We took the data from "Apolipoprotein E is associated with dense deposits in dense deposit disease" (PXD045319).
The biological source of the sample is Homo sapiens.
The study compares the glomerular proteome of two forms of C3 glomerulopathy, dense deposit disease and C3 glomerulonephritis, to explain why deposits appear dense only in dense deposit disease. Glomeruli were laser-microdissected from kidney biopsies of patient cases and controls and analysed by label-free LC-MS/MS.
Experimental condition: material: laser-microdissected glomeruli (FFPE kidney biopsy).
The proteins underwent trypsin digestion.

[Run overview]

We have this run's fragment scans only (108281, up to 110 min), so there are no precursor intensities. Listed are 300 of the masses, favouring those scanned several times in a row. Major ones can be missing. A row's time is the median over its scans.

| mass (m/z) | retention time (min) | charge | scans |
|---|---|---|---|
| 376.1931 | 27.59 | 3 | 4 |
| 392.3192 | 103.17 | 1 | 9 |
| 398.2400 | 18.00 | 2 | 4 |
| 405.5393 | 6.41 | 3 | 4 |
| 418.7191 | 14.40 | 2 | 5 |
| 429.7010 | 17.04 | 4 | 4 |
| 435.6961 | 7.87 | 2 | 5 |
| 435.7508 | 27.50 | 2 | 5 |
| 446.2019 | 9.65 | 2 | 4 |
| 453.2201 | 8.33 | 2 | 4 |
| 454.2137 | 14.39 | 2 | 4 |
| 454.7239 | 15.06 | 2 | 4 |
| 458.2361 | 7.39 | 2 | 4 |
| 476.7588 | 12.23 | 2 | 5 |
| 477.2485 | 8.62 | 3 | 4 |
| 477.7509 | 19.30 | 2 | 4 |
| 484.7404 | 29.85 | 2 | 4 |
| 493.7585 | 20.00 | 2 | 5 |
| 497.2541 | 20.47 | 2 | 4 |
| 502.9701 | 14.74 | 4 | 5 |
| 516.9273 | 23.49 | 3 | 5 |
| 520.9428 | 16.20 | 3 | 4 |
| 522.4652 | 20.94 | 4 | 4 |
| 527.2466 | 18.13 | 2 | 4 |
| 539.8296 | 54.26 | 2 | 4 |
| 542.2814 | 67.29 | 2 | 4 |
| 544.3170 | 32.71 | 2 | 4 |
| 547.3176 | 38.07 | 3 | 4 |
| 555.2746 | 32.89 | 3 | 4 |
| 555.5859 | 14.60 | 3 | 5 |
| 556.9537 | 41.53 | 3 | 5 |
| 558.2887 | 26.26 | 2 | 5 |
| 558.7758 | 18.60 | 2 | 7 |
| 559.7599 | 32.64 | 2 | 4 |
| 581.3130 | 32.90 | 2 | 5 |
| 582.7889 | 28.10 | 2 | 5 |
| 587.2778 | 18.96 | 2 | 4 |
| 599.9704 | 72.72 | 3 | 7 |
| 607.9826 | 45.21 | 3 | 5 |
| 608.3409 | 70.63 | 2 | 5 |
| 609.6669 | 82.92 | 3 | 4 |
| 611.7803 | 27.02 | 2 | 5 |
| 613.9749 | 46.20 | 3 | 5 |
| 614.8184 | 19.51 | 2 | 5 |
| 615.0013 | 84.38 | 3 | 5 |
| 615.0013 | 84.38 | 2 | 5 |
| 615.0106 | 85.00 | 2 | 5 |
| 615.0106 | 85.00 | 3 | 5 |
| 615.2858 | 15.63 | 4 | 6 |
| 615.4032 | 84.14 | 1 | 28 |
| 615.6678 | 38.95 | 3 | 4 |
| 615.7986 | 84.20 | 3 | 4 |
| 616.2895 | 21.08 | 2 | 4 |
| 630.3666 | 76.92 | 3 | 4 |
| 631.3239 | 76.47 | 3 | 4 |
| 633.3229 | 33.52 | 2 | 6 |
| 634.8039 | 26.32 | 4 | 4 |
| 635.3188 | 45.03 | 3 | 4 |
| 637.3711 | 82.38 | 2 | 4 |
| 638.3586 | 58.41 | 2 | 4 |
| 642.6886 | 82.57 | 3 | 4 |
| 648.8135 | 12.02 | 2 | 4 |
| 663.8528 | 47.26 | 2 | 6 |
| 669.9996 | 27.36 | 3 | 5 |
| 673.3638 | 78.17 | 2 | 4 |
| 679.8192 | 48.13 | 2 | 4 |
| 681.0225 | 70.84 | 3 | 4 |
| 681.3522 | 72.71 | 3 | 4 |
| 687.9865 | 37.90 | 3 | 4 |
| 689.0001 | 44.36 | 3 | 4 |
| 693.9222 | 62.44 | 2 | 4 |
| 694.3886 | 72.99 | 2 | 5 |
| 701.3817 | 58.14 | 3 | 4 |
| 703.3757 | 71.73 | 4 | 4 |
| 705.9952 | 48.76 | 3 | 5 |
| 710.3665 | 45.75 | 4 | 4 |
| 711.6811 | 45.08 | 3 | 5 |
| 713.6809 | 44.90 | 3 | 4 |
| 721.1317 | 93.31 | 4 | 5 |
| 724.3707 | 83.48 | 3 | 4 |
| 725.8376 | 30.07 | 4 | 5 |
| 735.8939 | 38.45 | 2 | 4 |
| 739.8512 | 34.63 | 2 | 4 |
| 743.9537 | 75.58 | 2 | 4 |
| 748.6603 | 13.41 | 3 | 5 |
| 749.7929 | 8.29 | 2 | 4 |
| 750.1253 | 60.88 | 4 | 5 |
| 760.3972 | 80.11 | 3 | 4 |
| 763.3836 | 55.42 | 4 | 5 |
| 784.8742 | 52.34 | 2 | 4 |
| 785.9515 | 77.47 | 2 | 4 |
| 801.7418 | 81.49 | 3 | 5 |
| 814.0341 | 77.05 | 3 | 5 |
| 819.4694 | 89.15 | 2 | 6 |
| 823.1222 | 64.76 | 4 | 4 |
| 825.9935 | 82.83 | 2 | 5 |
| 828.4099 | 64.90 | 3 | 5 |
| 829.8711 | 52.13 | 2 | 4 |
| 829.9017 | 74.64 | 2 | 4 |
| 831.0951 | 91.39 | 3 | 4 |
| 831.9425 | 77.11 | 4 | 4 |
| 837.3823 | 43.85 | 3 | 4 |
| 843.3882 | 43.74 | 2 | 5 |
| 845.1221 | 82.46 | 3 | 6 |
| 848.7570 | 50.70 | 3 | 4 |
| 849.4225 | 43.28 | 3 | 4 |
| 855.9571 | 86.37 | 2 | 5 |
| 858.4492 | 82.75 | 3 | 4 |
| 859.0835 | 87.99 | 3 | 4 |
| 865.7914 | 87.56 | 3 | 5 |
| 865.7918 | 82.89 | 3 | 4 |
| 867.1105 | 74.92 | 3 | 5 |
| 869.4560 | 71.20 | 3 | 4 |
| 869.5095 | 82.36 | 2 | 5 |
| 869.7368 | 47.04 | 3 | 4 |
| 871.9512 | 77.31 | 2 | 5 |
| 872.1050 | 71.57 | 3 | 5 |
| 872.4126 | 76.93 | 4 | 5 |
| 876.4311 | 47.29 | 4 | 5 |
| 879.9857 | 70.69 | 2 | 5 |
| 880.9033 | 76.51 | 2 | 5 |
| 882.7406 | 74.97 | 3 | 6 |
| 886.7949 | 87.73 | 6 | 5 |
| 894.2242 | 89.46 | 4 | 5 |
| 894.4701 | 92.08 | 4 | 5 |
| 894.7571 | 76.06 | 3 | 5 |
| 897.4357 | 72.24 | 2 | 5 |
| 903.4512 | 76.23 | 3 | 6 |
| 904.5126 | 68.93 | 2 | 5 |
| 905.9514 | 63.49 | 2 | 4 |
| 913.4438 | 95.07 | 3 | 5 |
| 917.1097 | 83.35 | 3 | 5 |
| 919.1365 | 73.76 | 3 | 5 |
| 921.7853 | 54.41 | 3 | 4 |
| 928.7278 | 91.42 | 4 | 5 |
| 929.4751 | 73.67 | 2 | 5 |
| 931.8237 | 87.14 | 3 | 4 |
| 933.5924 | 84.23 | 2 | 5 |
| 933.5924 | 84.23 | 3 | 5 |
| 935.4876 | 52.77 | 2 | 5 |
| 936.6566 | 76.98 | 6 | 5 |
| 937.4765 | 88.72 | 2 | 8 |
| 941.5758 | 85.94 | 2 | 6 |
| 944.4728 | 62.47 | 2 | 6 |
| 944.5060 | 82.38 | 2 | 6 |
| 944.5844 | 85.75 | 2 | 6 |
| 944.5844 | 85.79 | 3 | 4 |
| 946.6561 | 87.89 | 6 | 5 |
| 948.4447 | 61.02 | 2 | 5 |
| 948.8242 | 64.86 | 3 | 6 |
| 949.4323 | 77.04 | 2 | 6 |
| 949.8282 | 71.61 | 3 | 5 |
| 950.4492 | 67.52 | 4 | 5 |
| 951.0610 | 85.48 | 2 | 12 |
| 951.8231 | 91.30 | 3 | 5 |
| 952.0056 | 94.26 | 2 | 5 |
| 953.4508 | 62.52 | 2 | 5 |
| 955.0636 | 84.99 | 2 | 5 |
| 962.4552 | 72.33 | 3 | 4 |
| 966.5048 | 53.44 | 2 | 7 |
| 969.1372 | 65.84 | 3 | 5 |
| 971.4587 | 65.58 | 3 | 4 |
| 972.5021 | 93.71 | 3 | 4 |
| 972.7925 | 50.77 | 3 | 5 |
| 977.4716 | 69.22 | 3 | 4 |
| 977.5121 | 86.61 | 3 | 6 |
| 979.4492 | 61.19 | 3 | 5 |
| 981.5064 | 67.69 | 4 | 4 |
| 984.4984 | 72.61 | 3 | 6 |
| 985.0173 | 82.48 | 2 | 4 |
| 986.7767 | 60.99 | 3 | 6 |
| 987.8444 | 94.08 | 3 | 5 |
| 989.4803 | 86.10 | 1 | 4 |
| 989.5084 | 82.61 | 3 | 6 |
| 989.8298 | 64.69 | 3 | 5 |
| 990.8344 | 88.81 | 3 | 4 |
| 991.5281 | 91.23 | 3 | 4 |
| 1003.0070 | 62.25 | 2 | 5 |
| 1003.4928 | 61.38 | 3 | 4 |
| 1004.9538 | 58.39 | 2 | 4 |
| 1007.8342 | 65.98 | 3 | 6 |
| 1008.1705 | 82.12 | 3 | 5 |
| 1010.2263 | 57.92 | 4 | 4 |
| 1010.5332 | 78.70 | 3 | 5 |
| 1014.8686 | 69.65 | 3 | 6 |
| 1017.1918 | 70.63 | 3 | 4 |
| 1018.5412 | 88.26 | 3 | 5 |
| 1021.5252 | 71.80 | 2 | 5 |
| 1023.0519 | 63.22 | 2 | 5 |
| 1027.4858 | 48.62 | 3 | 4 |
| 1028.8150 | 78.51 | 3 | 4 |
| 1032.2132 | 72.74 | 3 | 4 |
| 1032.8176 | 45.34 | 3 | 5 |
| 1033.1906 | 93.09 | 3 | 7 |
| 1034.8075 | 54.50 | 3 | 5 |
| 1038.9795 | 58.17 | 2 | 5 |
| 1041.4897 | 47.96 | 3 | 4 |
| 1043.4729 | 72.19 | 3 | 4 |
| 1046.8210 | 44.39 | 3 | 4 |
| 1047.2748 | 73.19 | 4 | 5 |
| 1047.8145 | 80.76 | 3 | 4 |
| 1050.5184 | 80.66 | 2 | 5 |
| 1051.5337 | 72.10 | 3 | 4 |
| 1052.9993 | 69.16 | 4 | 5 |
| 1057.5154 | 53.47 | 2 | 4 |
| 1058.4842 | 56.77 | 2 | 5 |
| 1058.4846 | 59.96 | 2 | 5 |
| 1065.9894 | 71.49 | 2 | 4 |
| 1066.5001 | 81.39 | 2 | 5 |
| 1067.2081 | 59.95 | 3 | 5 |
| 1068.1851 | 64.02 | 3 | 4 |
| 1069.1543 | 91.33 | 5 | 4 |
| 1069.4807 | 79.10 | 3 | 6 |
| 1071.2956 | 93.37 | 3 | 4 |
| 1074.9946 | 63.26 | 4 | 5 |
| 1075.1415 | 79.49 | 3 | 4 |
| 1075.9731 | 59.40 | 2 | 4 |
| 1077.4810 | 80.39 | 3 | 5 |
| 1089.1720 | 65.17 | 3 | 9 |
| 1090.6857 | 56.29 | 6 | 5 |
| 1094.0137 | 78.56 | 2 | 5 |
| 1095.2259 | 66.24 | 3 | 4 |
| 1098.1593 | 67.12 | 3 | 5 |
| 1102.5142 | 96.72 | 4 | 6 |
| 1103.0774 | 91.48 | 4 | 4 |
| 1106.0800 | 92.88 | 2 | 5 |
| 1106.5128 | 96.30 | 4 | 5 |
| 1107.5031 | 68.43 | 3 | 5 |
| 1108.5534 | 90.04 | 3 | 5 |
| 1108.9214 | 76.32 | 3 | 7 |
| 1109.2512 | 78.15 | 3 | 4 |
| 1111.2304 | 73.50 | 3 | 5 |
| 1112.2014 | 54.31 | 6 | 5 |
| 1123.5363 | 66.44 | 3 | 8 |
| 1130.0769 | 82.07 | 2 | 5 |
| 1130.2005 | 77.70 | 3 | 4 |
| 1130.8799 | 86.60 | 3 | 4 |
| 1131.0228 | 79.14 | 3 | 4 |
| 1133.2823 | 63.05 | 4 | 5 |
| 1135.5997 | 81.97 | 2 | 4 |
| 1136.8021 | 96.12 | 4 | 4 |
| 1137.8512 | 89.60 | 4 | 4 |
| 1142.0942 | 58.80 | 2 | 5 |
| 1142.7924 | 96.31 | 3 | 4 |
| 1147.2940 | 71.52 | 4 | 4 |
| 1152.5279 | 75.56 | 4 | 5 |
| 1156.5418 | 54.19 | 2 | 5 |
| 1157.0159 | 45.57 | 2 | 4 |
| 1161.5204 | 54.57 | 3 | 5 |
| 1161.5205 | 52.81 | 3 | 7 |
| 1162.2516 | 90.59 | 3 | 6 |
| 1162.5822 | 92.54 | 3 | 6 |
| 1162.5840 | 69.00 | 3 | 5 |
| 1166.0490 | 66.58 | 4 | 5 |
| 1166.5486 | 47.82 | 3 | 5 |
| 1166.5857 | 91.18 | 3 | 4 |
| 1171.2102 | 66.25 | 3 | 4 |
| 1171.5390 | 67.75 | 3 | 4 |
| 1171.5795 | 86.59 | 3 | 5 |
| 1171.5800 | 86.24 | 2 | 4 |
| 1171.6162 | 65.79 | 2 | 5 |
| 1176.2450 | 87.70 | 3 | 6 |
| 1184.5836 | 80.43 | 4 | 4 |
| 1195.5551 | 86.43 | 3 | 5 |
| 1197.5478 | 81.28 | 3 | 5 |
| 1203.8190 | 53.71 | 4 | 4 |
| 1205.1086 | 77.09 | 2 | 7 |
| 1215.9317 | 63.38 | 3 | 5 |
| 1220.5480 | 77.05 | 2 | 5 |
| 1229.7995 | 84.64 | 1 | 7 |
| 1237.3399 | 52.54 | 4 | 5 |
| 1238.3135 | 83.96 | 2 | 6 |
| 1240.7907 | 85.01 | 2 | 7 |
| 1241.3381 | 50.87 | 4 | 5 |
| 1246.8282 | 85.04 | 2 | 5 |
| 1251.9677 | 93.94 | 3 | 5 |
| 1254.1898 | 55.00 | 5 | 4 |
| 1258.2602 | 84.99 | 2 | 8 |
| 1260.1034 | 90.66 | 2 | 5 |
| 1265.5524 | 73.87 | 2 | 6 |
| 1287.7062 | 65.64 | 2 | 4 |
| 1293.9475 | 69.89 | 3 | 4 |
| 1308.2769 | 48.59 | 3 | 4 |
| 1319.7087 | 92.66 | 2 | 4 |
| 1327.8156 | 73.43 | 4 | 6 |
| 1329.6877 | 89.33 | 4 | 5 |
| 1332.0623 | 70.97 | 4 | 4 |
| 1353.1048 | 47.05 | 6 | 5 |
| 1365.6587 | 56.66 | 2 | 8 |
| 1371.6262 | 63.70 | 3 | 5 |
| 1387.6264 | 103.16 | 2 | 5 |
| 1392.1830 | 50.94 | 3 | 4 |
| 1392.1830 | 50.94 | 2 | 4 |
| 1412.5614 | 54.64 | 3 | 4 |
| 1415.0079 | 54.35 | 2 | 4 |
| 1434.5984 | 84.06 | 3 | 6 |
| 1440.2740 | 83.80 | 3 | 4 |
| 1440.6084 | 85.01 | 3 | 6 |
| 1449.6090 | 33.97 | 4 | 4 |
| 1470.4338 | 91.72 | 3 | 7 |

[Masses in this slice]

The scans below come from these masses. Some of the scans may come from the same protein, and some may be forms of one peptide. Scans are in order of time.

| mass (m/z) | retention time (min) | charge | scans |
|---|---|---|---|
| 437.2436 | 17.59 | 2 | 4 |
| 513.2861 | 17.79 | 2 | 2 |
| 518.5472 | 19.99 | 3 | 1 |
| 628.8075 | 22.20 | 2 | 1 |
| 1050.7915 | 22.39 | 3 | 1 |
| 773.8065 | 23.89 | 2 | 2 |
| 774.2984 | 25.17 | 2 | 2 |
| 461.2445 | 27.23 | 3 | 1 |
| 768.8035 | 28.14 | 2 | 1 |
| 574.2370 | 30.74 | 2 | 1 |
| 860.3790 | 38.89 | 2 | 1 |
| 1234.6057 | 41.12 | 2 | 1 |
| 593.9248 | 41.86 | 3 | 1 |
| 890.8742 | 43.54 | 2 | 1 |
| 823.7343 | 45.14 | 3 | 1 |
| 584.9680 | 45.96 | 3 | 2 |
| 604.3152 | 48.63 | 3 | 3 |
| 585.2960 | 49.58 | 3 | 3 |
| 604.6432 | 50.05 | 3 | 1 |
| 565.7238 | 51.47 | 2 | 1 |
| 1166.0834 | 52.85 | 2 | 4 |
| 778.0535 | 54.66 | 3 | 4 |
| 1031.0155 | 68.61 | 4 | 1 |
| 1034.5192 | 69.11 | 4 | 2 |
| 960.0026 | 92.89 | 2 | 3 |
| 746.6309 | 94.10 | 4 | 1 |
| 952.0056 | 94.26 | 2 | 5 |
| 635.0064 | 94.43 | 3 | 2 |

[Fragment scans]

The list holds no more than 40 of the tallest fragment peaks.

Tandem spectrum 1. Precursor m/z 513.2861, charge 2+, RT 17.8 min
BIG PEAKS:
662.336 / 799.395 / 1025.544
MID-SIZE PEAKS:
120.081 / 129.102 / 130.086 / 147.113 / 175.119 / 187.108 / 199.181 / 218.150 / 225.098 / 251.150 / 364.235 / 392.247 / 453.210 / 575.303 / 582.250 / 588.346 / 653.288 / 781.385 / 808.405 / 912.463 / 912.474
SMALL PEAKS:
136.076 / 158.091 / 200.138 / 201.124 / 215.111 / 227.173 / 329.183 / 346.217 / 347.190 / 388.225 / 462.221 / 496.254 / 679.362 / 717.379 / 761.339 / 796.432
Peptide: LLHSLDQ[Deamidated]AK
How sure: confident
From: Laminin subunit alpha-5 (LAMA5, O15230)
Annotation: 129.102 -> y1-H2O; 130.086 -> y1-NH3; 147.113 -> y1; 199.181 -> a2; 200.138 -> y2-H2O; 201.124 -> y2-NH3; 218.150 -> y2; 225.098 -> internal HS; 227.173 -> b2; 251.150 -> internal LH; 329.183 -> y3-H2O; 347.190 -> y3; 364.235 -> b3; 453.210 -> internal HSLD; 462.221 -> y4; 575.303 -> y5; 662.336 -> y6; 781.385 -> y7-H2O; 799.395 -> y7; 912.474 -> y8

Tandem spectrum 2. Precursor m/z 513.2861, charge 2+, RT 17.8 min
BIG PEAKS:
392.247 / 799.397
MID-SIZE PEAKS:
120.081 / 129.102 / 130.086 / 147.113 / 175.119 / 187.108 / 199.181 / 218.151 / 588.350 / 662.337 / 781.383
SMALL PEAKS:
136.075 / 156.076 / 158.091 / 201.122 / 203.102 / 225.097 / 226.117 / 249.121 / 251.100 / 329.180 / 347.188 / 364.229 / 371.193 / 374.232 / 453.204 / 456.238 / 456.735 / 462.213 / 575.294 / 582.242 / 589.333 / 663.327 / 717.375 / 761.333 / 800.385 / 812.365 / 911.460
The same precursor as scan 1 and at about the same time. Recurring here: that scan's b3, y1, y2, y3, y4, y5, y6 and y7.
Peptide: LLHSLDQ[Deamidated]AK
How sure: confident
From: Laminin subunit alpha-5 (LAMA5, O15230)
Annotation: 129.102 -> y1-H2O; 130.086 -> y1-NH3; 147.113 -> y1; 199.181 -> a2; 201.122 -> y2-NH3; 218.151 -> y2; 329.180 -> y3-H2O; 347.188 -> y3; 364.229 -> b3; 453.204 -> internal HSLD; 456.735 -> y8^2; 462.213 -> y4; 575.294 -> y5; 662.337 -> y6; 781.383 -> y7-H2O; 799.397 -> y7

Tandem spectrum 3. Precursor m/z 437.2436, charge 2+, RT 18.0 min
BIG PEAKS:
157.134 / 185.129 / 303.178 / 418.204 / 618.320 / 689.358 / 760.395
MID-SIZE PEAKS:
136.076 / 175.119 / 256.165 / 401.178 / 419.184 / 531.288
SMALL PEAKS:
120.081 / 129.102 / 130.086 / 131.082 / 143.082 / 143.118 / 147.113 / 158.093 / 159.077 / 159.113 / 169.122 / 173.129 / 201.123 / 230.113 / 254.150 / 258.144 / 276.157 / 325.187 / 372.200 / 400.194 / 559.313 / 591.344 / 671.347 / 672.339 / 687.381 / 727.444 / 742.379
Peptide: LAASLDGAR
How sure: confident
From: Laminin subunit alpha-5 (LAMA5, O15230)
Annotation: 131.082 -> internal AS-CO; 143.082 -> internal AA; 157.134 -> a2; 158.093 -> y1-NH3; 159.077 -> internal AS; 173.129 -> internal SL-CO; 175.119 -> y1; 185.129 -> b2; 201.123 -> internal SL; 230.113 -> internal AAS; 256.165 -> b3; 303.178 -> y3; 325.187 -> b4-H2O; 400.194 -> y4-H2O; 401.178 -> y4-NH3; 418.204 -> y4; 531.288 -> y5; 618.320 -> y6; 671.347 -> y7-H2O; 689.358 -> y7; 742.379 -> y8-H2O; 760.395 -> y8

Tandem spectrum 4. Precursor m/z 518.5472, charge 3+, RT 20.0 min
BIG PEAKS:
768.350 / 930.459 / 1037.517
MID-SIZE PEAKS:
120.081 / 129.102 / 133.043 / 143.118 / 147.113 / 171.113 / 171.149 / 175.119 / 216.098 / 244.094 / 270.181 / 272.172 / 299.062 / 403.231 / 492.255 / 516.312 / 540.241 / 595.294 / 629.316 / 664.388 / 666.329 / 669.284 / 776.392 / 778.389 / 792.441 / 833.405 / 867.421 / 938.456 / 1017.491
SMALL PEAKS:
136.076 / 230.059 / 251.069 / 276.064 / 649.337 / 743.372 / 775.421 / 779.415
Peptide: C[Carbamidomethyl]DTC[Carbamidomethyl]SPGFHGYPR
How sure: confident
From: Laminin subunit alpha-5 (LAMA5, O15230)
Annotation: 120.081 -> immonium F; 133.043 -> a1; 136.076 -> immonium Y; 175.119 -> y1; 272.172 -> y2; 276.064 -> b2; 492.255 -> y4; 629.316 -> y5; 776.392 -> y6; 833.405 -> y7; 930.459 -> y8; 1017.491 -> y9

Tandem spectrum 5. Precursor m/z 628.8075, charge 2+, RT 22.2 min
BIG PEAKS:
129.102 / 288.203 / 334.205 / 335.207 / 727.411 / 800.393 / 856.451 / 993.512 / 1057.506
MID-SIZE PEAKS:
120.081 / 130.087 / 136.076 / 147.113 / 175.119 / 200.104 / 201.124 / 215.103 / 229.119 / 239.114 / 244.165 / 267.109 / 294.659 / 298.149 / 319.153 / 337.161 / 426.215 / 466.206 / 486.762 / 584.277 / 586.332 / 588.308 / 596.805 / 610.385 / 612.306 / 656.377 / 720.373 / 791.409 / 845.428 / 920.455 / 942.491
Peptide: AQHEAGLM[Oxidation]DLR
How sure: confident
From: Laminin subunit alpha-5 (LAMA5, O15230)
Annotation: 175.119 -> y1; 200.104 -> b2; 288.203 -> y2; 319.153 -> b3-H2O; 337.161 -> b3; 466.206 -> b4; 584.277 -> y10-H2O^2; 596.805 -> p-CH4SO^2; 656.377 -> y6-CH4SO; 720.373 -> y6; 727.411 -> y7-CH4SO; 791.409 -> y7; 856.451 -> y8-CH4SO; 920.455 -> y8; 993.512 -> y9-CH4SO; 1057.506 -> y9

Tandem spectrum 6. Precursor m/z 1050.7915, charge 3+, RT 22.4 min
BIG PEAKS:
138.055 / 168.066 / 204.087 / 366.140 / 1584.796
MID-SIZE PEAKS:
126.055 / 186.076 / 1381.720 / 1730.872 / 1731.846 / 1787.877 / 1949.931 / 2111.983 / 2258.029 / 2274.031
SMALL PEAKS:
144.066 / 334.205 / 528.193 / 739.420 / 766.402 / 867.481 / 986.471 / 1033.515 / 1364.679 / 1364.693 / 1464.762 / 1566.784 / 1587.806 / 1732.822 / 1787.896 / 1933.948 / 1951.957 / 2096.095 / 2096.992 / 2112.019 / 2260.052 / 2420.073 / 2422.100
Peptide: not identified

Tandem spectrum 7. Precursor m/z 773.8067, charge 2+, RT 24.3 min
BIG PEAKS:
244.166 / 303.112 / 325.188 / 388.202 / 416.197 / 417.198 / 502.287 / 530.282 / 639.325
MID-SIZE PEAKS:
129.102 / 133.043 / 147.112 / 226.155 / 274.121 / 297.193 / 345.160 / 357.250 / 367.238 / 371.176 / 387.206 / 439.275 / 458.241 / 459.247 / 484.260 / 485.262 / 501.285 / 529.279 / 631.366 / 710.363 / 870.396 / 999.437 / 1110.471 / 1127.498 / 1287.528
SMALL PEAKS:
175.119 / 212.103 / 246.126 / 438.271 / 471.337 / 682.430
Peptide: GDSC[Carbamidomethyl]QEC[Carbamidomethyl]APGFYR
How sure: confident
From: Laminin subunit alpha-5 (LAMA5, O15230)
Annotation: 133.043 -> immonium C(cam); 175.119 -> y1; 639.325 -> y5; 710.363 -> y6; 870.396 -> y7; 999.437 -> y8; 1110.471 -> y9-NH3; 1127.498 -> y9; 1287.528 -> y10

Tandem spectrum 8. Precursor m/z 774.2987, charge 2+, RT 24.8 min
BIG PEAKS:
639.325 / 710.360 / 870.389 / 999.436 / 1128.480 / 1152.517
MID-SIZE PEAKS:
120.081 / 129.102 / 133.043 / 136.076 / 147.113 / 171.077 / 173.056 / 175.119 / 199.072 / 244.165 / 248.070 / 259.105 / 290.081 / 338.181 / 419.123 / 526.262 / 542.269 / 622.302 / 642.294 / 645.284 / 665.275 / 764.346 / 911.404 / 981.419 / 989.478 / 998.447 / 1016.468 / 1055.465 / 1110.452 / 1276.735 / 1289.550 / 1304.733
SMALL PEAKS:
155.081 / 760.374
Compared with scan 7, the neutral mass is about 0.98 Da heavier. Recurring here: scan 7's y1, y5, y6, y7 and y8. Shifted by that mass: that scan's y9 to 1128.480.
Peptide: GDSC[Carbamidomethyl]Q[Deamidated]EC[Carbamidomethyl]APGFYR
How sure: confident
From: Laminin subunit alpha-5 (LAMA5, O15230)
Annotation: 120.081 -> immonium F; 133.043 -> immonium C(cam); 136.076 -> immonium Y; 155.081 -> internal PG; 173.056 -> b2; 175.119 -> y1; 248.070 -> internal SC[Carbamidomethyl]; 290.081 -> internal C[Carbamidomethyl]Q[Deamidated]; 338.181 -> y2; 419.123 -> internal C[Carbamidomethyl]Q[Deamidated]E; 542.269 -> y4; 622.302 -> y5-NH3; 639.325 -> y5; 710.360 -> y6; 870.389 -> y7; 981.419 -> y8-H2O; 999.436 -> y8; 1128.480 -> y9

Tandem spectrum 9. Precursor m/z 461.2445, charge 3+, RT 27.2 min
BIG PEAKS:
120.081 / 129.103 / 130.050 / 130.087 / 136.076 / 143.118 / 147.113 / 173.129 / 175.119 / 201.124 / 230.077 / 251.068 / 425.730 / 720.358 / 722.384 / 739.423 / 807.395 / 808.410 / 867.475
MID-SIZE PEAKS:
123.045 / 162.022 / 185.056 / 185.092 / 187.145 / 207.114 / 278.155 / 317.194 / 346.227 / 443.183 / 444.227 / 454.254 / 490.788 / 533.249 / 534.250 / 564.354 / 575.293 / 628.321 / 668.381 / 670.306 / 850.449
Peptide: DNATLQATLHAAR
How sure: confident
From: Laminin subunit alpha-5 (LAMA5, O15230)
Annotation: 175.119 -> y1; 230.077 -> b2; 317.194 -> y3; 425.730 -> y8-NH3^2; 454.254 -> y4; 490.788 -> y9^2; 668.381 -> y6; 739.423 -> y7; 850.449 -> y8-NH3; 867.475 -> y8

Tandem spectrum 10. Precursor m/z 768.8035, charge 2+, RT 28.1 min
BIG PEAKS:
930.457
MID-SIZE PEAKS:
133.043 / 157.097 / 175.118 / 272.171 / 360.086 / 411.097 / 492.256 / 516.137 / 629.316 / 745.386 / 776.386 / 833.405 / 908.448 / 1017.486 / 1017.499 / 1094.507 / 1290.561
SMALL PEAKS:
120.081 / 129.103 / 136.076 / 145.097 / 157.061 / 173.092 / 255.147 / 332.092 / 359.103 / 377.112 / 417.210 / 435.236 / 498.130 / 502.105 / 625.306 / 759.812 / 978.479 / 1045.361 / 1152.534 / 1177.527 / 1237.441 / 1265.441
Compared with scan 4, this peptide measures about 17.03 Da lighter. The peaks in common include that scan's y1, y2, y4, y5, y6, y7, y8 and y9.
Peptide: C[Pyro-carbamidomethyl]DTC[Carbamidomethyl]SPGFHGYPR
How sure: leaning
From: Laminin subunit alpha-5 (LAMA5, O15230), if the peptide is right
Annotation: 120.081 -> immonium F; 133.043 -> immonium C(cam); 136.076 -> immonium Y; 175.118 -> y1; 255.147 -> y2-NH3; 272.171 -> y2; 332.092 -> a3; 359.103 -> internal DTC[Carbamidomethyl]-H2O; 360.086 -> b3; 377.112 -> internal DTC[Carbamidomethyl]; 417.210 -> y7^2; 435.236 -> y3; 492.256 -> y4; 502.105 -> b4-H2O; 629.316 -> y5; 776.386 -> y6; 833.405 -> y7; 930.457 -> y8; 1017.486 -> y9; 1045.361 -> b9; 1177.527 -> y10; 1237.441 -> a11; 1265.441 -> b11

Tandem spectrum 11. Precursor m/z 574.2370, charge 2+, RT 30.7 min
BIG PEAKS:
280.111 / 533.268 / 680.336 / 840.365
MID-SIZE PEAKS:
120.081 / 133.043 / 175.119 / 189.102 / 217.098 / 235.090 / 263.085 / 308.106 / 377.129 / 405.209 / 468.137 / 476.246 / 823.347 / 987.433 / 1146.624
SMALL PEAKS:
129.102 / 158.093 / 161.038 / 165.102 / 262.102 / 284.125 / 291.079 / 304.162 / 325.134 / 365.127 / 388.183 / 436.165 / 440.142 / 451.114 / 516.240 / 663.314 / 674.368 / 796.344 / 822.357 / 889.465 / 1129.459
Peptide: C[Carbamidomethyl]FC[Carbamidomethyl]FGATER
How sure: confident
From: Laminin subunit alpha-5 (LAMA5, O15230)
Annotation: 120.081 -> immonium F; 133.043 -> a1; 158.093 -> y1-NH3; 175.119 -> y1; 280.111 -> a2; 304.162 -> y2; 308.106 -> b2; 365.127 -> internal C[Carbamidomethyl]FG; 388.183 -> y3-NH3; 405.209 -> y3; 436.165 -> internal C[Carbamidomethyl]FGA; 440.142 -> a3; 468.137 -> b3; 476.246 -> y4; 516.240 -> y5-NH3; 533.268 -> y5; 663.314 -> y6-NH3; 680.336 -> y6; 822.357 -> y7-H2O; 823.347 -> y7-NH3; 840.365 -> y7; 987.433 -> y8

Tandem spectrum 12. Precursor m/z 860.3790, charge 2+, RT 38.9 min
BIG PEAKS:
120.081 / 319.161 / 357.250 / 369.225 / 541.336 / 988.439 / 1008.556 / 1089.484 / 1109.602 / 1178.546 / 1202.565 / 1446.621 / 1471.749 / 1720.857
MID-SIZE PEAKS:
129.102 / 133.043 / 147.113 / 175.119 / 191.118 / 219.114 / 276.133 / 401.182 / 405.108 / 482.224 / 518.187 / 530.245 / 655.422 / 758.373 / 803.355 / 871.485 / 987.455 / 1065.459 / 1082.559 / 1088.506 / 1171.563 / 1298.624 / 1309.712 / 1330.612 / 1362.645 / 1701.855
Peptide: LC[Carbamidomethyl]DELTGQ[Deamidated]C[Carbamidomethyl]IC[Carbamidomethyl]PPR
How sure: tentative
From: Laminin subunit alpha-5 (LAMA5, O15230), if the peptide is right
Annotation: 133.043 -> immonium C(cam); 175.119 -> y1; 369.225 -> y3; 405.108 -> internal C[Carbamidomethyl]DE; 518.187 -> b4; 988.439 -> y8; 1089.484 -> y9; 1202.565 -> y10; 1446.621 -> y12

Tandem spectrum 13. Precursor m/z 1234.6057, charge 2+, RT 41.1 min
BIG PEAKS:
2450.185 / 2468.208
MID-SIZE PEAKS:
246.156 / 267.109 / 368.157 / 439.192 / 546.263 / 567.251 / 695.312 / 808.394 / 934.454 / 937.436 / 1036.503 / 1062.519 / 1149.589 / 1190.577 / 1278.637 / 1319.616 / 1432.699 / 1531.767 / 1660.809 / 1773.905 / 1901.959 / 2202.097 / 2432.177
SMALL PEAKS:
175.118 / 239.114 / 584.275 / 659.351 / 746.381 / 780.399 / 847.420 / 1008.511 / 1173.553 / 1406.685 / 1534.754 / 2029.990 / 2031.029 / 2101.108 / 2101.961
Peptide: HETAQQLEVLEQQSTSLGQDAR
How sure: confident
From: Laminin subunit alpha-5 (LAMA5, O15230)
Annotation: 175.118 -> y1; 239.114 -> a2; 246.156 -> y2; 267.109 -> b2; 368.157 -> b3; 439.192 -> b4; 546.263 -> y5; 567.251 -> b5; 659.351 -> y6; 695.312 -> b6; 746.381 -> y7; 780.399 -> a7; 808.394 -> b7; 847.420 -> y8; 934.454 -> y9; 937.436 -> b8; 1008.511 -> a9; 1036.503 -> b9; 1062.519 -> y10; 1149.589 -> b10; 1173.553 -> y11-NH3; 1190.577 -> y11; 1278.637 -> b11; 1319.616 -> y12; 1406.685 -> b12; 1432.699 -> y13; 1531.767 -> y14; 1534.754 -> b13; 1660.809 -> y15; 1773.905 -> y16; 1901.959 -> y17; 2029.990 -> y18; 2202.097 -> y20; 2468.208 -> p

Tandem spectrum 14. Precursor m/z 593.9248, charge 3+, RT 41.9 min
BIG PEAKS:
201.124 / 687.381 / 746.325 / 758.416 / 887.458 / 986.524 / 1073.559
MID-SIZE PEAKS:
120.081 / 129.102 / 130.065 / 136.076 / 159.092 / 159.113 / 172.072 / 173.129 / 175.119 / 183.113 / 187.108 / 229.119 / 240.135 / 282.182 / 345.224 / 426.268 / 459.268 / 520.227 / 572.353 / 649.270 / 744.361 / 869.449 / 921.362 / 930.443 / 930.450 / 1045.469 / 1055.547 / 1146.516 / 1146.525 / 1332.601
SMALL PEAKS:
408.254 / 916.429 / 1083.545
Peptide: EC[Carbamidomethyl]APGYWGLPEQGC[Carbamidomethyl]R
How sure: fairly confident
From: Laminin subunit alpha-5 (LAMA5, O15230)
Annotation: 136.076 -> immonium Y; 159.092 -> immonium W; 175.119 -> y1; 520.227 -> y4; 649.270 -> y5; 746.325 -> y6; 916.429 -> y8; 921.362 -> b8
Likely interfering peptide: LSVEADINGLR, charge 2, m/z 593.83; its peaks: 201.124 -> b2; 345.224 -> y3; 459.268 -> y4; 572.353 -> y5; 687.381 -> y6; 758.416 -> y7; 887.458 -> y8; 986.524 -> y9; 1073.559 -> y10

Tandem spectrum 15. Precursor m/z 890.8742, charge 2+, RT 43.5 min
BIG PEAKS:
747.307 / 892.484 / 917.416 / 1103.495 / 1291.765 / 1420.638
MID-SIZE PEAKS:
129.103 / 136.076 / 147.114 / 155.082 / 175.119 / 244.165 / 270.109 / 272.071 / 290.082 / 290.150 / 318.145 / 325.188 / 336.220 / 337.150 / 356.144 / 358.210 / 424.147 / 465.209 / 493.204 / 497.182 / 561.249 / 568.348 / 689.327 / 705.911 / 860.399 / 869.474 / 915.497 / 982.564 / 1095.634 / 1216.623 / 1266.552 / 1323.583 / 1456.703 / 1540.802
Against scan 14, this peptide measures about 0.98 Da heavier. Shared peaks include scan 14's y1. Shifted by that mass: scan 14's y6 to 747.307, y8 to 917.416.
Peptide: EC[Carbamidomethyl]APGYWGLPEQ[Deamidated]GC[Carbamidomethyl]R
How sure: fairly confident
From: Laminin subunit alpha-5 (LAMA5, O15230)
Annotation: 136.076 -> immonium Y; 155.082 -> internal PG; 175.119 -> y1; 272.071 -> b2-H2O; 290.082 -> b2; 318.145 -> internal PGY; 356.144 -> internal PEQ[Deamidated]; 497.182 -> b5-H2O; 561.249 -> internal PGYWG; 747.307 -> y6; 860.399 -> y7; 917.416 -> y8; 1103.495 -> y9; 1266.552 -> y10; 1323.583 -> y11; 1420.638 -> y12

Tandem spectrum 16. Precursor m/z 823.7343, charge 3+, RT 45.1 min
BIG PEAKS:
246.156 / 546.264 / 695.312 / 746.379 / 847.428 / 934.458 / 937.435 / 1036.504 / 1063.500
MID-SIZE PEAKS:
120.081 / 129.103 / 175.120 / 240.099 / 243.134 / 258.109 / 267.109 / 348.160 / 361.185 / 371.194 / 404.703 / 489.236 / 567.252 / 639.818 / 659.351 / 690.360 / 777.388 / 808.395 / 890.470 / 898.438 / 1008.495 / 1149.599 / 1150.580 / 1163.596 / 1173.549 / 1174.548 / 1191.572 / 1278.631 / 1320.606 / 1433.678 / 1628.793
Compared with scan 13, the neutral mass is about 0.98 Da heavier. The peaks in common include scan 13's b11, y1, y2, y5, y6, y7, y8 and y9. Moved by the same mass: that scan's y10 to 1063.500, y11 to 1191.572, y12 to 1320.606, y13 to 1433.678.
Peptide: HETAQQLEVLEQQ[Deamidated]STSLGQDAR
How sure: confident
From: Laminin subunit alpha-5 (LAMA5, O15230)
Annotation: 175.120 -> y1; 240.099 -> internal EQ-H2O; 243.134 -> internal LE; 246.156 -> y2; 258.109 -> internal EQ; 267.109 -> b2; 348.160 -> b6^2; 361.185 -> y3; 371.194 -> internal QLE; 404.703 -> b7^2; 489.236 -> y4; 546.264 -> y5; 567.252 -> b5; 639.818 -> b11^2; 659.351 -> y6; 695.312 -> b6; 746.379 -> y7; 808.395 -> b7; 847.428 -> y8; 934.458 -> y9; 937.435 -> b8; 1036.504 -> b9; 1063.500 -> y10; 1149.599 -> b10; 1173.549 -> y11-H2O; 1174.548 -> y11-NH3; 1191.572 -> y11; 1278.631 -> b11; 1320.606 -> y12; 1433.678 -> y13

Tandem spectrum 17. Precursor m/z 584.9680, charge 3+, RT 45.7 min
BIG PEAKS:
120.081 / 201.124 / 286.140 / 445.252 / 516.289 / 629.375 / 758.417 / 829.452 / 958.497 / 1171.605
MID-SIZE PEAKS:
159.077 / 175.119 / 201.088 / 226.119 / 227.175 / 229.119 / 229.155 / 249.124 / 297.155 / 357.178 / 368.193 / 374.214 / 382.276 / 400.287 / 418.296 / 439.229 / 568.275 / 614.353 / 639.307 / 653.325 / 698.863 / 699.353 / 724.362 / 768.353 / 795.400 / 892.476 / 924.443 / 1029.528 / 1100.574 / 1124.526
Peptide: DLGAPQAAAEAELAAAQR
How sure: confident
From: Laminin subunit alpha-5 (LAMA5, O15230)
Annotation: 175.119 -> y1; 201.088 -> internal AE; 201.124 -> a2; 226.119 -> internal PQ; 229.119 -> b2; 286.140 -> b3; 297.155 -> internal APQ; 357.178 -> b4; 368.193 -> internal APQA; 374.214 -> y3; 439.229 -> internal PQAAA; 445.252 -> y4; 516.289 -> y5; 568.275 -> internal PQAAAE; 629.375 -> y6; 653.325 -> b7; 698.863 -> y14^2; 724.362 -> b8; 758.417 -> y7; 795.400 -> b9; 829.452 -> y8; 924.443 -> b10; 958.497 -> y9; 1029.528 -> y10; 1100.574 -> y11; 1124.526 -> b12; 1171.605 -> y12

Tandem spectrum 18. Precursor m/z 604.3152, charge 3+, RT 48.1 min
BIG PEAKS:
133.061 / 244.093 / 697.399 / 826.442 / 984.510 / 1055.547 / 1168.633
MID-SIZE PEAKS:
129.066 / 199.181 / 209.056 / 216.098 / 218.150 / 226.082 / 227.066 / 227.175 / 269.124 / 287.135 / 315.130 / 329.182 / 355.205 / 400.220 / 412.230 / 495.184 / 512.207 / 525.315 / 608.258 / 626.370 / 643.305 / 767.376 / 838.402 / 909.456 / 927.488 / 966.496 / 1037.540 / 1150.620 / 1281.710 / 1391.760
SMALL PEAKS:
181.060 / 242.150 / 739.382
Peptide: DQASQLLAGTEATLGHAK
How sure: confident
From: Laminin subunit alpha-5 (LAMA5, O15230)
Annotation: 129.066 -> internal AG; 199.181 -> internal LL-CO; 216.098 -> a2; 218.150 -> y2; 226.082 -> b2-H2O; 227.066 -> b2-NH3; 227.175 -> internal LL; 242.150 -> internal QL; 244.093 -> b2; 287.135 -> a3; 315.130 -> b3; 329.182 -> internal SQL; 355.205 -> y3; 400.220 -> internal ASQL; 412.230 -> y4; 512.207 -> b5-H2O; 525.315 -> y5; 643.305 -> b6; 697.399 -> y7; 826.442 -> y8; 927.488 -> y9; 966.496 -> y10-H2O; 984.510 -> y10; 1037.540 -> y11-H2O; 1055.547 -> y11; 1150.620 -> y12-H2O; 1168.633 -> y12; 1281.710 -> y13; 1391.760 -> y14-H2O

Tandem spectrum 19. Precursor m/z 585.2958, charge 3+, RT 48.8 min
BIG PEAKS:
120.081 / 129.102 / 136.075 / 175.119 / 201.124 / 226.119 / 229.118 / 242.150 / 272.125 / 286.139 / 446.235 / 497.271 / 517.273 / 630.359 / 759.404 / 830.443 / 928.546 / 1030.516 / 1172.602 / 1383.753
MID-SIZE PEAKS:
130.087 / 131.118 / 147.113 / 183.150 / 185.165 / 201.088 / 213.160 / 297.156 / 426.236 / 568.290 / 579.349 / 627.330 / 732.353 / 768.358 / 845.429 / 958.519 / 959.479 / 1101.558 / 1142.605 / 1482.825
Compared with scan 17, this peptide measures about 0.98 Da heavier. The peaks in common include scan 17's b2, b3 and y1. Moved by the same mass: scan 17's y4 to 446.235, y5 to 517.273, y6 to 630.359, y7 to 759.404, y8 to 830.443.
Peptide: DLGAPQAAAEAELAAAQ[Deamidated]R
How sure: fairly confident
From: Laminin subunit alpha-5 (LAMA5, O15230)
Annotation: 175.119 -> y1; 201.088 -> internal AE; 201.124 -> a2; 226.119 -> internal PQ; 229.118 -> b2; 242.150 -> internal LGA; 272.125 -> internal AAE; 286.139 -> b3; 297.156 -> internal APQ; 446.235 -> y4; 517.273 -> y5; 630.359 -> y6; 759.404 -> y7; 830.443 -> y8; 959.479 -> y9; 1030.516 -> y10; 1101.558 -> y11; 1172.602 -> y12

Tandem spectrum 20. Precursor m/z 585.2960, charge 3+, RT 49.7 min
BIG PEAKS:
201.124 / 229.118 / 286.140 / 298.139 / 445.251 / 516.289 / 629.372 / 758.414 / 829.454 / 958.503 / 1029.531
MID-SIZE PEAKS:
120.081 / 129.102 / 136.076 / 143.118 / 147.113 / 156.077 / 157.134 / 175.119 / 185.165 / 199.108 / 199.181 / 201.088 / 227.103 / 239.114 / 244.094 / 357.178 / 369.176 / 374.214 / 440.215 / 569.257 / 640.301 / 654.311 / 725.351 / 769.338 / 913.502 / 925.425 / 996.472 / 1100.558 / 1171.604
The same precursor as scan 19. A modification may sit on another residue here, which would move the fragments between the two sites. The peaks in common include scan 19's b2, b3 and y1.
Peptide: DLGAPQ[Deamidated]AAAEAELAAAQR
How sure: fairly confident
From: Laminin subunit alpha-5 (LAMA5, O15230)
Annotation: 175.119 -> y1; 199.108 -> internal PQ[Deamidated]-CO; 201.088 -> internal Q[Deamidated]A; 201.124 -> a2; 227.103 -> internal PQ[Deamidated]; 229.118 -> b2; 286.140 -> b3; 298.139 -> internal APQ[Deamidated]; 357.178 -> b4; 369.176 -> internal APQ[Deamidated]A; 374.214 -> y3; 440.215 -> internal PQ[Deamidated]AAA; 445.251 -> y4; 516.289 -> y5; 569.257 -> internal PQ[Deamidated]AAAE; 629.372 -> y6; 654.311 -> b7; 725.351 -> b8; 758.414 -> y7; 829.454 -> y8; 925.425 -> b10; 958.503 -> y9; 996.472 -> b11; 1029.531 -> y10; 1100.558 -> y11; 1171.604 -> y12

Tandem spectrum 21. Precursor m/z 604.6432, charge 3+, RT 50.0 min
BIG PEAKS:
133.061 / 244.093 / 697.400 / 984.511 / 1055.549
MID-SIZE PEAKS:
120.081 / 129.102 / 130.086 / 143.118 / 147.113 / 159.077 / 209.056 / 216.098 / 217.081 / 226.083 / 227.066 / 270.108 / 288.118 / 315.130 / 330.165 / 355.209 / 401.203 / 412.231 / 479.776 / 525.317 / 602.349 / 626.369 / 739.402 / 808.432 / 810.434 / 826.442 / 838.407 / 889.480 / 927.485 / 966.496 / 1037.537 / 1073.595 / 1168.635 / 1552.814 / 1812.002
Compared with scan 18, this peptide measures about 0.98 Da heavier. Recurring here: that scan's y4, y5, y7, y8, y9, y10, y11 and y12.
Peptide: DQASQ[Deamidated]LLAGTEATLGHAK
How sure: fairly confident
From: Laminin subunit alpha-5 (LAMA5, O15230)
Annotation: 129.102 -> y1-H2O; 130.086 -> y1-NH3; 147.113 -> y1; 159.077 -> internal AS; 216.098 -> a2; 217.081 -> internal SQ[Deamidated]; 226.083 -> b2-H2O; 227.066 -> b2-NH3; 244.093 -> b2; 270.108 -> internal ASQ[Deamidated]-H2O; 288.118 -> internal ASQ[Deamidated]; 315.130 -> b3; 330.165 -> internal SQ[Deamidated]L; 355.209 -> y3; 401.203 -> internal ASQ[Deamidated]L; 412.231 -> y4; 525.317 -> y5; 626.369 -> y6; 697.400 -> y7; 808.432 -> y8-H2O; 826.442 -> y8; 927.485 -> y9; 966.496 -> y10-H2O; 984.511 -> y10; 1037.537 -> y11-H2O; 1055.549 -> y11; 1168.635 -> y12

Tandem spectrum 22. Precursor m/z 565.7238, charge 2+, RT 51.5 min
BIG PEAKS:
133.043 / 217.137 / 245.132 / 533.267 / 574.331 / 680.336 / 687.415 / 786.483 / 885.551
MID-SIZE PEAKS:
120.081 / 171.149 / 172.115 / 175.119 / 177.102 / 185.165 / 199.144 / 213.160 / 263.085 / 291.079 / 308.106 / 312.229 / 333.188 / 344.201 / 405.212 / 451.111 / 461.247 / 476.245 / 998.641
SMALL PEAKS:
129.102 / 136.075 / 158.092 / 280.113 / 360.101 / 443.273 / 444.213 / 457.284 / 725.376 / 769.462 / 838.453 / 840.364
Against scan 11, the neutral mass is about 17.03 Da lighter. Recurring here: scan 11's y1, y3, y4, y5, y6 and y7. Shifted by that mass: that scan's b2 to 291.079, b3 to 451.111.
Peptide: C[Pyro-carbamidomethyl]FC[Carbamidomethyl]FGATER
How sure: leaning
From: Laminin subunit alpha-5 (LAMA5, O15230), if the peptide is right
Annotation: 120.081 -> immonium F; 133.043 -> immonium C(cam); 158.092 -> y1-NH3; 175.119 -> y1; 263.085 -> a2; 291.079 -> b2; 405.212 -> y3; 451.111 -> b3; 476.245 -> y4; 533.267 -> y5; 680.336 -> y6; 840.364 -> y7

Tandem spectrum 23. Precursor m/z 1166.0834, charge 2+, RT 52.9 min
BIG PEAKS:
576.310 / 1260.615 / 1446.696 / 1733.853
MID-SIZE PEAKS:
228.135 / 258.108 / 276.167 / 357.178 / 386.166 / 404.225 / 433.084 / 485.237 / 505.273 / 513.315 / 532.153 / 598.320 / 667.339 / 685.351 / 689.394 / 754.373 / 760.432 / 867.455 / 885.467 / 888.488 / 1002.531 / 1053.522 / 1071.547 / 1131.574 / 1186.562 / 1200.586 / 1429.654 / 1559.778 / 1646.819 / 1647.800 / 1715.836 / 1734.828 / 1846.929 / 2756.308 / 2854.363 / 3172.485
Peptide: VQEQLSSLWEENQALATQTR
How sure: confident
From: Laminin subunit alpha-5 (LAMA5, O15230)
Annotation: 228.135 -> b2; 258.108 -> internal QE; 276.167 -> y2; 357.178 -> b3; 386.166 -> internal QEQ; 404.225 -> y3; 485.237 -> b4; 505.273 -> y4; 576.310 -> y5; 598.320 -> b5; 667.339 -> b6-H2O; 685.351 -> b6; 689.394 -> y6; 754.373 -> b7-H2O; 760.432 -> y7; 867.455 -> b8-H2O; 885.467 -> b8; 888.488 -> y8; 1002.531 -> y9; 1071.547 -> b9; 1131.574 -> y10; 1200.586 -> b10; 1260.615 -> y11; 1446.696 -> y12; 1559.778 -> y13; 1646.819 -> y14; 1715.836 -> y15-H2O; 1733.853 -> y15; 1846.929 -> y16

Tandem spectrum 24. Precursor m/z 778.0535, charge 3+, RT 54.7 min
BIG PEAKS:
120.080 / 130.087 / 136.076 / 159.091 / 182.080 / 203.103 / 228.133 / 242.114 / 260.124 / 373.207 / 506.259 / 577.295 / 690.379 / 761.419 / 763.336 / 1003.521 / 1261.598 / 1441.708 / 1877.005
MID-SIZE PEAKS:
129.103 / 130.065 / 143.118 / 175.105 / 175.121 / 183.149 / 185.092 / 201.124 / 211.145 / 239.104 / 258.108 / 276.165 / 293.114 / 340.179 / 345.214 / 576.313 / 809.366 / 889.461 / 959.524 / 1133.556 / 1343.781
Relative to scan 23, the neutral mass is about 0.99 Da heavier. Shared peaks include scan 23's b2 and y2. Shifted by that mass: scan 23's y4 to 506.259, y5 to 577.295, y6 to 690.379, y7 to 761.419, y8 to 889.461.
Peptide: VQEQLSSLWEENQALATQ[Deamidated]TR
How sure: fairly confident
From: Laminin subunit alpha-5 (LAMA5, O15230)
Annotation: 159.091 -> immonium W; 175.121 -> y1; 228.133 -> b2; 276.165 -> y2; 506.259 -> y4; 577.295 -> y5; 690.379 -> y6; 761.419 -> y7; 889.461 -> y8; 1003.521 -> y9; 1261.598 -> y11

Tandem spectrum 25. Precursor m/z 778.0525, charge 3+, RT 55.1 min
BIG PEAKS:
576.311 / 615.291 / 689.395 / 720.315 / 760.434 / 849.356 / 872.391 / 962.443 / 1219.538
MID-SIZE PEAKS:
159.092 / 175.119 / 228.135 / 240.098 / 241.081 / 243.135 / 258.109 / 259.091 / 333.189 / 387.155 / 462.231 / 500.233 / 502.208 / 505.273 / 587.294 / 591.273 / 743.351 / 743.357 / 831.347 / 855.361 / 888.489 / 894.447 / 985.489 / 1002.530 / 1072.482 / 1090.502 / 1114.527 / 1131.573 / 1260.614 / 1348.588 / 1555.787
Compared with scan 23, the neutral mass is about 0.98 Da heavier. Recurring here: scan 23's y4, y5, y6, y7, y8, y9, y10 and y11.
Peptide: VQEQ[Deamidated]LSSLWEENQALATQTR
How sure: fairly confident
From: Laminin subunit alpha-5 (LAMA5, O15230)
Annotation: 159.092 -> immonium W; 175.119 -> y1; 228.135 -> b2; 500.233 -> internal QEQ[Deamidated]L; 505.273 -> y4; 576.311 -> y5; 689.395 -> y6; 760.434 -> y7; 888.489 -> y8; 1002.530 -> y9; 1131.573 -> y10; 1260.614 -> y11

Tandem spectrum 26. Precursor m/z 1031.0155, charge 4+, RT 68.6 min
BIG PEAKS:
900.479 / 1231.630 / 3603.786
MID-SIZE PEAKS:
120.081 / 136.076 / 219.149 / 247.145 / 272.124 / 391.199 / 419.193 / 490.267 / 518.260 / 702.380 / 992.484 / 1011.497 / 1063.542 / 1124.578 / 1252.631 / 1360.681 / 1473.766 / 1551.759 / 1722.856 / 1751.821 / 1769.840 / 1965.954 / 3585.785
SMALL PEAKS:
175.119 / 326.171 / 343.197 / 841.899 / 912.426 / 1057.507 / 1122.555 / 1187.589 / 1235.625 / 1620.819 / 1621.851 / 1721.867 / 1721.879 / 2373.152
Peptide: GDVFVPMESRPDVVLQGNQMSITFLEPAYPTPGHVHR
How sure: fairly confident
From: Laminin subunit alpha-5 (LAMA5, O15230)
Annotation: 120.081 -> immonium F; 136.076 -> immonium Y; 175.119 -> y1; 219.149 -> internal VF-CO; 247.145 -> internal VF; 272.124 -> b3; 391.199 -> a4; 419.193 -> b4; 490.267 -> a5; 518.260 -> b5; 702.380 -> y6; 900.479 -> y8; 1063.542 -> y9; 1231.630 -> y11; 1360.681 -> y12; 1473.766 -> y13; 1620.819 -> y14; 1721.879 -> y15; 3585.785 -> y32-H2O; 3603.786 -> y32

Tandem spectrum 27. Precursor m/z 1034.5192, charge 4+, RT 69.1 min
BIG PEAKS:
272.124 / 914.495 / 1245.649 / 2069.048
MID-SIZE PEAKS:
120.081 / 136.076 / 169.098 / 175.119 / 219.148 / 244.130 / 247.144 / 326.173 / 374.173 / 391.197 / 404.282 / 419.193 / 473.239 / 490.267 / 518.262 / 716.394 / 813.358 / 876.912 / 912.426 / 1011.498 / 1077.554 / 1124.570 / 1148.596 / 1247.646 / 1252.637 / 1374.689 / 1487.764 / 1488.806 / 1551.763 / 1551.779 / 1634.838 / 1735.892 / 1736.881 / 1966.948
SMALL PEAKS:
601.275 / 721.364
Peptide: none found

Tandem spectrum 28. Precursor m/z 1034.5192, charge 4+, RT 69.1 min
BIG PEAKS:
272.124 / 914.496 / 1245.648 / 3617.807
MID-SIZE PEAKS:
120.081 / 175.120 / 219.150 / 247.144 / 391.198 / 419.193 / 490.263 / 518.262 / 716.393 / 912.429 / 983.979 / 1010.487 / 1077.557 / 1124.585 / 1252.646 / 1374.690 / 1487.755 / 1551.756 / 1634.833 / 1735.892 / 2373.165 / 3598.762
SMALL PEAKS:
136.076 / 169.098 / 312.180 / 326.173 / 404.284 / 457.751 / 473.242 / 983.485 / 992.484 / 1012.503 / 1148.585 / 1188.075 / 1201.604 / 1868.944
Peptide: no reliable match

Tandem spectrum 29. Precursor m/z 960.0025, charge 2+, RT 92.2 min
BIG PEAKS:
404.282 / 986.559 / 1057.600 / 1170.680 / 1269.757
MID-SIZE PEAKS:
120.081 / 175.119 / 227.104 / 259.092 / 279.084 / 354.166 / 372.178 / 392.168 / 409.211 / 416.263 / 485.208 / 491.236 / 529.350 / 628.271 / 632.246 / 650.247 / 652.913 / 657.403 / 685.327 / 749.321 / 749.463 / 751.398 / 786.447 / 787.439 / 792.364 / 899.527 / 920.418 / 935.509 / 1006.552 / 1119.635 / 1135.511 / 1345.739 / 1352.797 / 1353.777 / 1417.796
Peptide: EELMM[Oxidation]VLASLEQLQIR
How sure: confident
From: Laminin subunit alpha-5 (LAMA5, O15230)
Annotation: 175.119 -> y1; 259.092 -> b2; 279.084 -> internal MM[Oxidation]; 354.166 -> b3-H2O; 372.178 -> b3; 392.168 -> internal LMM[Oxidation]; 416.263 -> y3; 485.208 -> b4-H2O; 491.236 -> internal LMM[Oxidation]V; 529.350 -> y4; 632.246 -> b5-H2O; 650.247 -> b5; 657.403 -> y5; 685.327 -> b6-CH4SO; 749.321 -> b6; 786.447 -> y6; 899.527 -> y7; 986.559 -> y8; 1057.600 -> y9; 1170.680 -> y10; 1269.757 -> y11; 1352.797 -> y12-CH4SO

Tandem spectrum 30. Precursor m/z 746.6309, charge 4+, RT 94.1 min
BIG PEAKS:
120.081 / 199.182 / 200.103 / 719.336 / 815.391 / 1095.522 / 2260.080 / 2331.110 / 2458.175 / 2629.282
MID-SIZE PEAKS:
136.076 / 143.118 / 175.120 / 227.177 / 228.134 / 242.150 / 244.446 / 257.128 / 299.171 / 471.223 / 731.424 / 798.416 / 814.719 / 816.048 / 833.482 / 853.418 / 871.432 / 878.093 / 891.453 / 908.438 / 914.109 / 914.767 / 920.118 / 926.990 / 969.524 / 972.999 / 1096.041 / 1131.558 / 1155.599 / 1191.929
Peptide: ILQAVQAAEDAAGQALQQADHTWATVVR with a sodium ion in place of a proton (+21.982 Da); the site is not settled
How sure: tentative
From: Laminin subunit alpha-5 (LAMA5, O15230), if the peptide is right
Annotation: 175.120 -> y1; 199.182 -> a2; 200.103 -> internal QA; 227.177 -> b2; 228.134 -> internal VQ; 242.150 -> internal LQ; 299.171 -> internal QAV; 731.424 -> y6; 798.416 -> y14^2; 853.418 -> y24^3; 969.524 -> y8; 1155.599 -> y10; 2260.080 -> y21; 2331.110 -> y22; 2629.282 -> y25

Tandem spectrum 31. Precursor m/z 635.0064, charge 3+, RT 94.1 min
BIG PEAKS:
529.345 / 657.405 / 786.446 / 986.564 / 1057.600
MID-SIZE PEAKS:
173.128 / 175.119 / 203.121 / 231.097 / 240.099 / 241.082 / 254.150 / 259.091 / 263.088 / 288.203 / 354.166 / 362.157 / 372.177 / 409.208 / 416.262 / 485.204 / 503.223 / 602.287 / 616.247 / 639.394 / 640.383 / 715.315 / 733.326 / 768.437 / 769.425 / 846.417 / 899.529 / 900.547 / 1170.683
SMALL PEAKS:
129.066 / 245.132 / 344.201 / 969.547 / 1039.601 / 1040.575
Compared with scan 29, the neutral mass is about 15.99 Da lighter. The peaks in common include that scan's y3, y4, y5, y6, y7, y8, y9 and y10. Moved by the same mass: scan 29's b6 to 733.326.
Peptide: EELMMVLASLEQLQIR
How sure: confident
From: Laminin subunit alpha-5 (LAMA5, O15230)
Annotation: 175.119 -> y1; 231.097 -> a2; 241.082 -> b2-H2O; 245.132 -> internal LM; 259.091 -> b2; 263.088 -> internal MM; 288.203 -> y2; 344.201 -> internal MVL; 354.166 -> b3-H2O; 362.157 -> internal MMV; 372.177 -> b3; 416.262 -> y3; 485.204 -> b4-H2O; 529.345 -> y4; 616.247 -> b5-H2O; 640.383 -> y5-NH3; 657.405 -> y5; 715.315 -> b6-H2O; 733.326 -> b6; 768.437 -> y6-H2O; 769.425 -> y6-NH3; 786.446 -> y6; 846.417 -> b7; 899.529 -> y7; 986.564 -> y8; 1040.575 -> y9-NH3; 1057.600 -> y9; 1170.683 -> y10

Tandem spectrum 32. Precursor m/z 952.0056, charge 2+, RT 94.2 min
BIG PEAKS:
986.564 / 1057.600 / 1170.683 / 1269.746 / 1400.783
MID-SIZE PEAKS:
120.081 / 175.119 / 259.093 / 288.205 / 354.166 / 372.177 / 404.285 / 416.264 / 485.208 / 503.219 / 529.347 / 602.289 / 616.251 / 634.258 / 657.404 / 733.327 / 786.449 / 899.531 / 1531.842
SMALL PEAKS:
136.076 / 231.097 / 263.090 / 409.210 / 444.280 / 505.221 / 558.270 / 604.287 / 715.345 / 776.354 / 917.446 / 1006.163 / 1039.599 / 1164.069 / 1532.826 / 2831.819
The same neutral mass as scan 31, in a different charge state and at about the same time. The peaks in common include that scan's y3, y4, y5, y6, y7, y8, y9 and y10.
Peptide: EELMMVLASLEQLQIR
How sure: confident
From: Laminin subunit alpha-5 (LAMA5, O15230)
Annotation: 175.119 -> y1; 231.097 -> a2; 259.093 -> b2; 263.090 -> internal MM; 288.205 -> y2; 354.166 -> b3-H2O; 372.177 -> b3; 416.264 -> y3; 485.208 -> b4-H2O; 503.219 -> b4; 529.347 -> y4; 616.251 -> b5-H2O; 634.258 -> b5; 657.404 -> y5; 733.327 -> b6; 786.449 -> y6; 899.531 -> y7; 917.446 -> b8; 986.564 -> y8; 1039.599 -> y9-H2O; 1057.600 -> y9; 1170.683 -> y10; 1269.746 -> y11; 1400.783 -> y12; 1531.842 -> y13

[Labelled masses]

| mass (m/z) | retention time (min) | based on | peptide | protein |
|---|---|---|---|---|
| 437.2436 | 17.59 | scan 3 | LAASLDGAR | LAMA5 |
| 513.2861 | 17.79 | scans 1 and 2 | LLHSLDQ[Deamidated]AK | LAMA5 |
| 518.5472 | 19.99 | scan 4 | C[Carbamidomethyl]DTC[Carbamidomethyl]SPGFHGYPR | LAMA5 |
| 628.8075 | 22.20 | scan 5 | AQHEAGLM[Oxidation]DLR | LAMA5 |
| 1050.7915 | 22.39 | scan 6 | unknown | - |
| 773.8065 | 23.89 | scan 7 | GDSC[Carbamidomethyl]QEC[Carbamidomethyl]APGFYR | LAMA5 |
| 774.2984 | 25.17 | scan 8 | GDSC[Carbamidomethyl]Q[Deamidated]EC[Carbamidomethyl]APGFYR | LAMA5 |
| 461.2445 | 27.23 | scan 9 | DNATLQATLHAAR | LAMA5 |
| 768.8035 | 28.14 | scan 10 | C[Pyro-carbamidomethyl]DTC[Carbamidomethyl]SPGFHGYPR (uncertain) | LAMA5, if the peptide is right |
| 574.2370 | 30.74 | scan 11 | C[Carbamidomethyl]FC[Carbamidomethyl]FGATER | LAMA5 |
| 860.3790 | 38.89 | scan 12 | LC[Carbamidomethyl]DELTGQ[Deamidated]C[Carbamidomethyl]IC[Carbamidomethyl]PPR (only a guess) | LAMA5, if the peptide is right |
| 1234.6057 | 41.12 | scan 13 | HETAQQLEVLEQQSTSLGQDAR | LAMA5 |
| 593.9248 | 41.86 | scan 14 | EC[Carbamidomethyl]APGYWGLPEQGC[Carbamidomethyl]R | LAMA5 |
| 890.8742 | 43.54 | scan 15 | EC[Carbamidomethyl]APGYWGLPEQ[Deamidated]GC[Carbamidomethyl]R | LAMA5 |
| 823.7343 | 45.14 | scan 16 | HETAQQLEVLEQQ[Deamidated]STSLGQDAR | LAMA5 |
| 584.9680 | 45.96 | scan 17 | DLGAPQAAAEAELAAAQR | LAMA5 |
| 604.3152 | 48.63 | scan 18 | DQASQLLAGTEATLGHAK | LAMA5 |
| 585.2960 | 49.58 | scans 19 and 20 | DLGAPQAAAEAELAAAQ[Deamidated]R | LAMA5 |
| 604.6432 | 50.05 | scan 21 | DQASQ[Deamidated]LLAGTEATLGHAK | LAMA5 |
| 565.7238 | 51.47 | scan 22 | C[Pyro-carbamidomethyl]FC[Carbamidomethyl]FGATER (uncertain) | LAMA5, if the peptide is right |
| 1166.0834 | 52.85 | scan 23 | VQEQLSSLWEENQALATQTR | LAMA5 |
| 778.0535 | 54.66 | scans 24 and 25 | VQEQLSSLWEENQALATQ[Deamidated]TR | LAMA5 |
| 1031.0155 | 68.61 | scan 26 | GDVFVPMESRPDVVLQGNQMSITFLEPAYPTPGHVHR | LAMA5 |
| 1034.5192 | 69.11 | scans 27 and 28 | unknown | - |
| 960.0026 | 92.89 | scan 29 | EELMM[Oxidation]VLASLEQLQIR | LAMA5 |
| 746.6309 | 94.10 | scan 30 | ILQAVQAAEDAAGQALQQADHTWATVVR with a sodium ion in place of a proton (+21.982 Da); the site is not settled (only a guess) | LAMA5, if the peptide is right |
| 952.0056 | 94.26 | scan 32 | EELMMVLASLEQLQIR | LAMA5 |
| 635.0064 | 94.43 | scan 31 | EELMMVLASLEQLQIR | LAMA5 |

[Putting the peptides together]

- Scans 1, 2, 3, 4, 5, 7, 8, 9, 11, 13, 14, 15, 16, 17, 18, 19, 20, 21, 23, 24, 25, 26, 29, 31 and 32: 14 peptides of Laminin subunit alpha-5 (LAMA5, O15230). These scans cover residues 1561-1573, 1628-1636, 1723-1759, 1781-1796, 1839-1851, 2101-2115, 2227-2248, 2259-2276, 2330-2347, 2352-2371, 2375-2385, 2422-2434, 2443-2451 and 2457-2465 of its 3695 residues. Scans 10, 12, 22 and 30 may belong here too.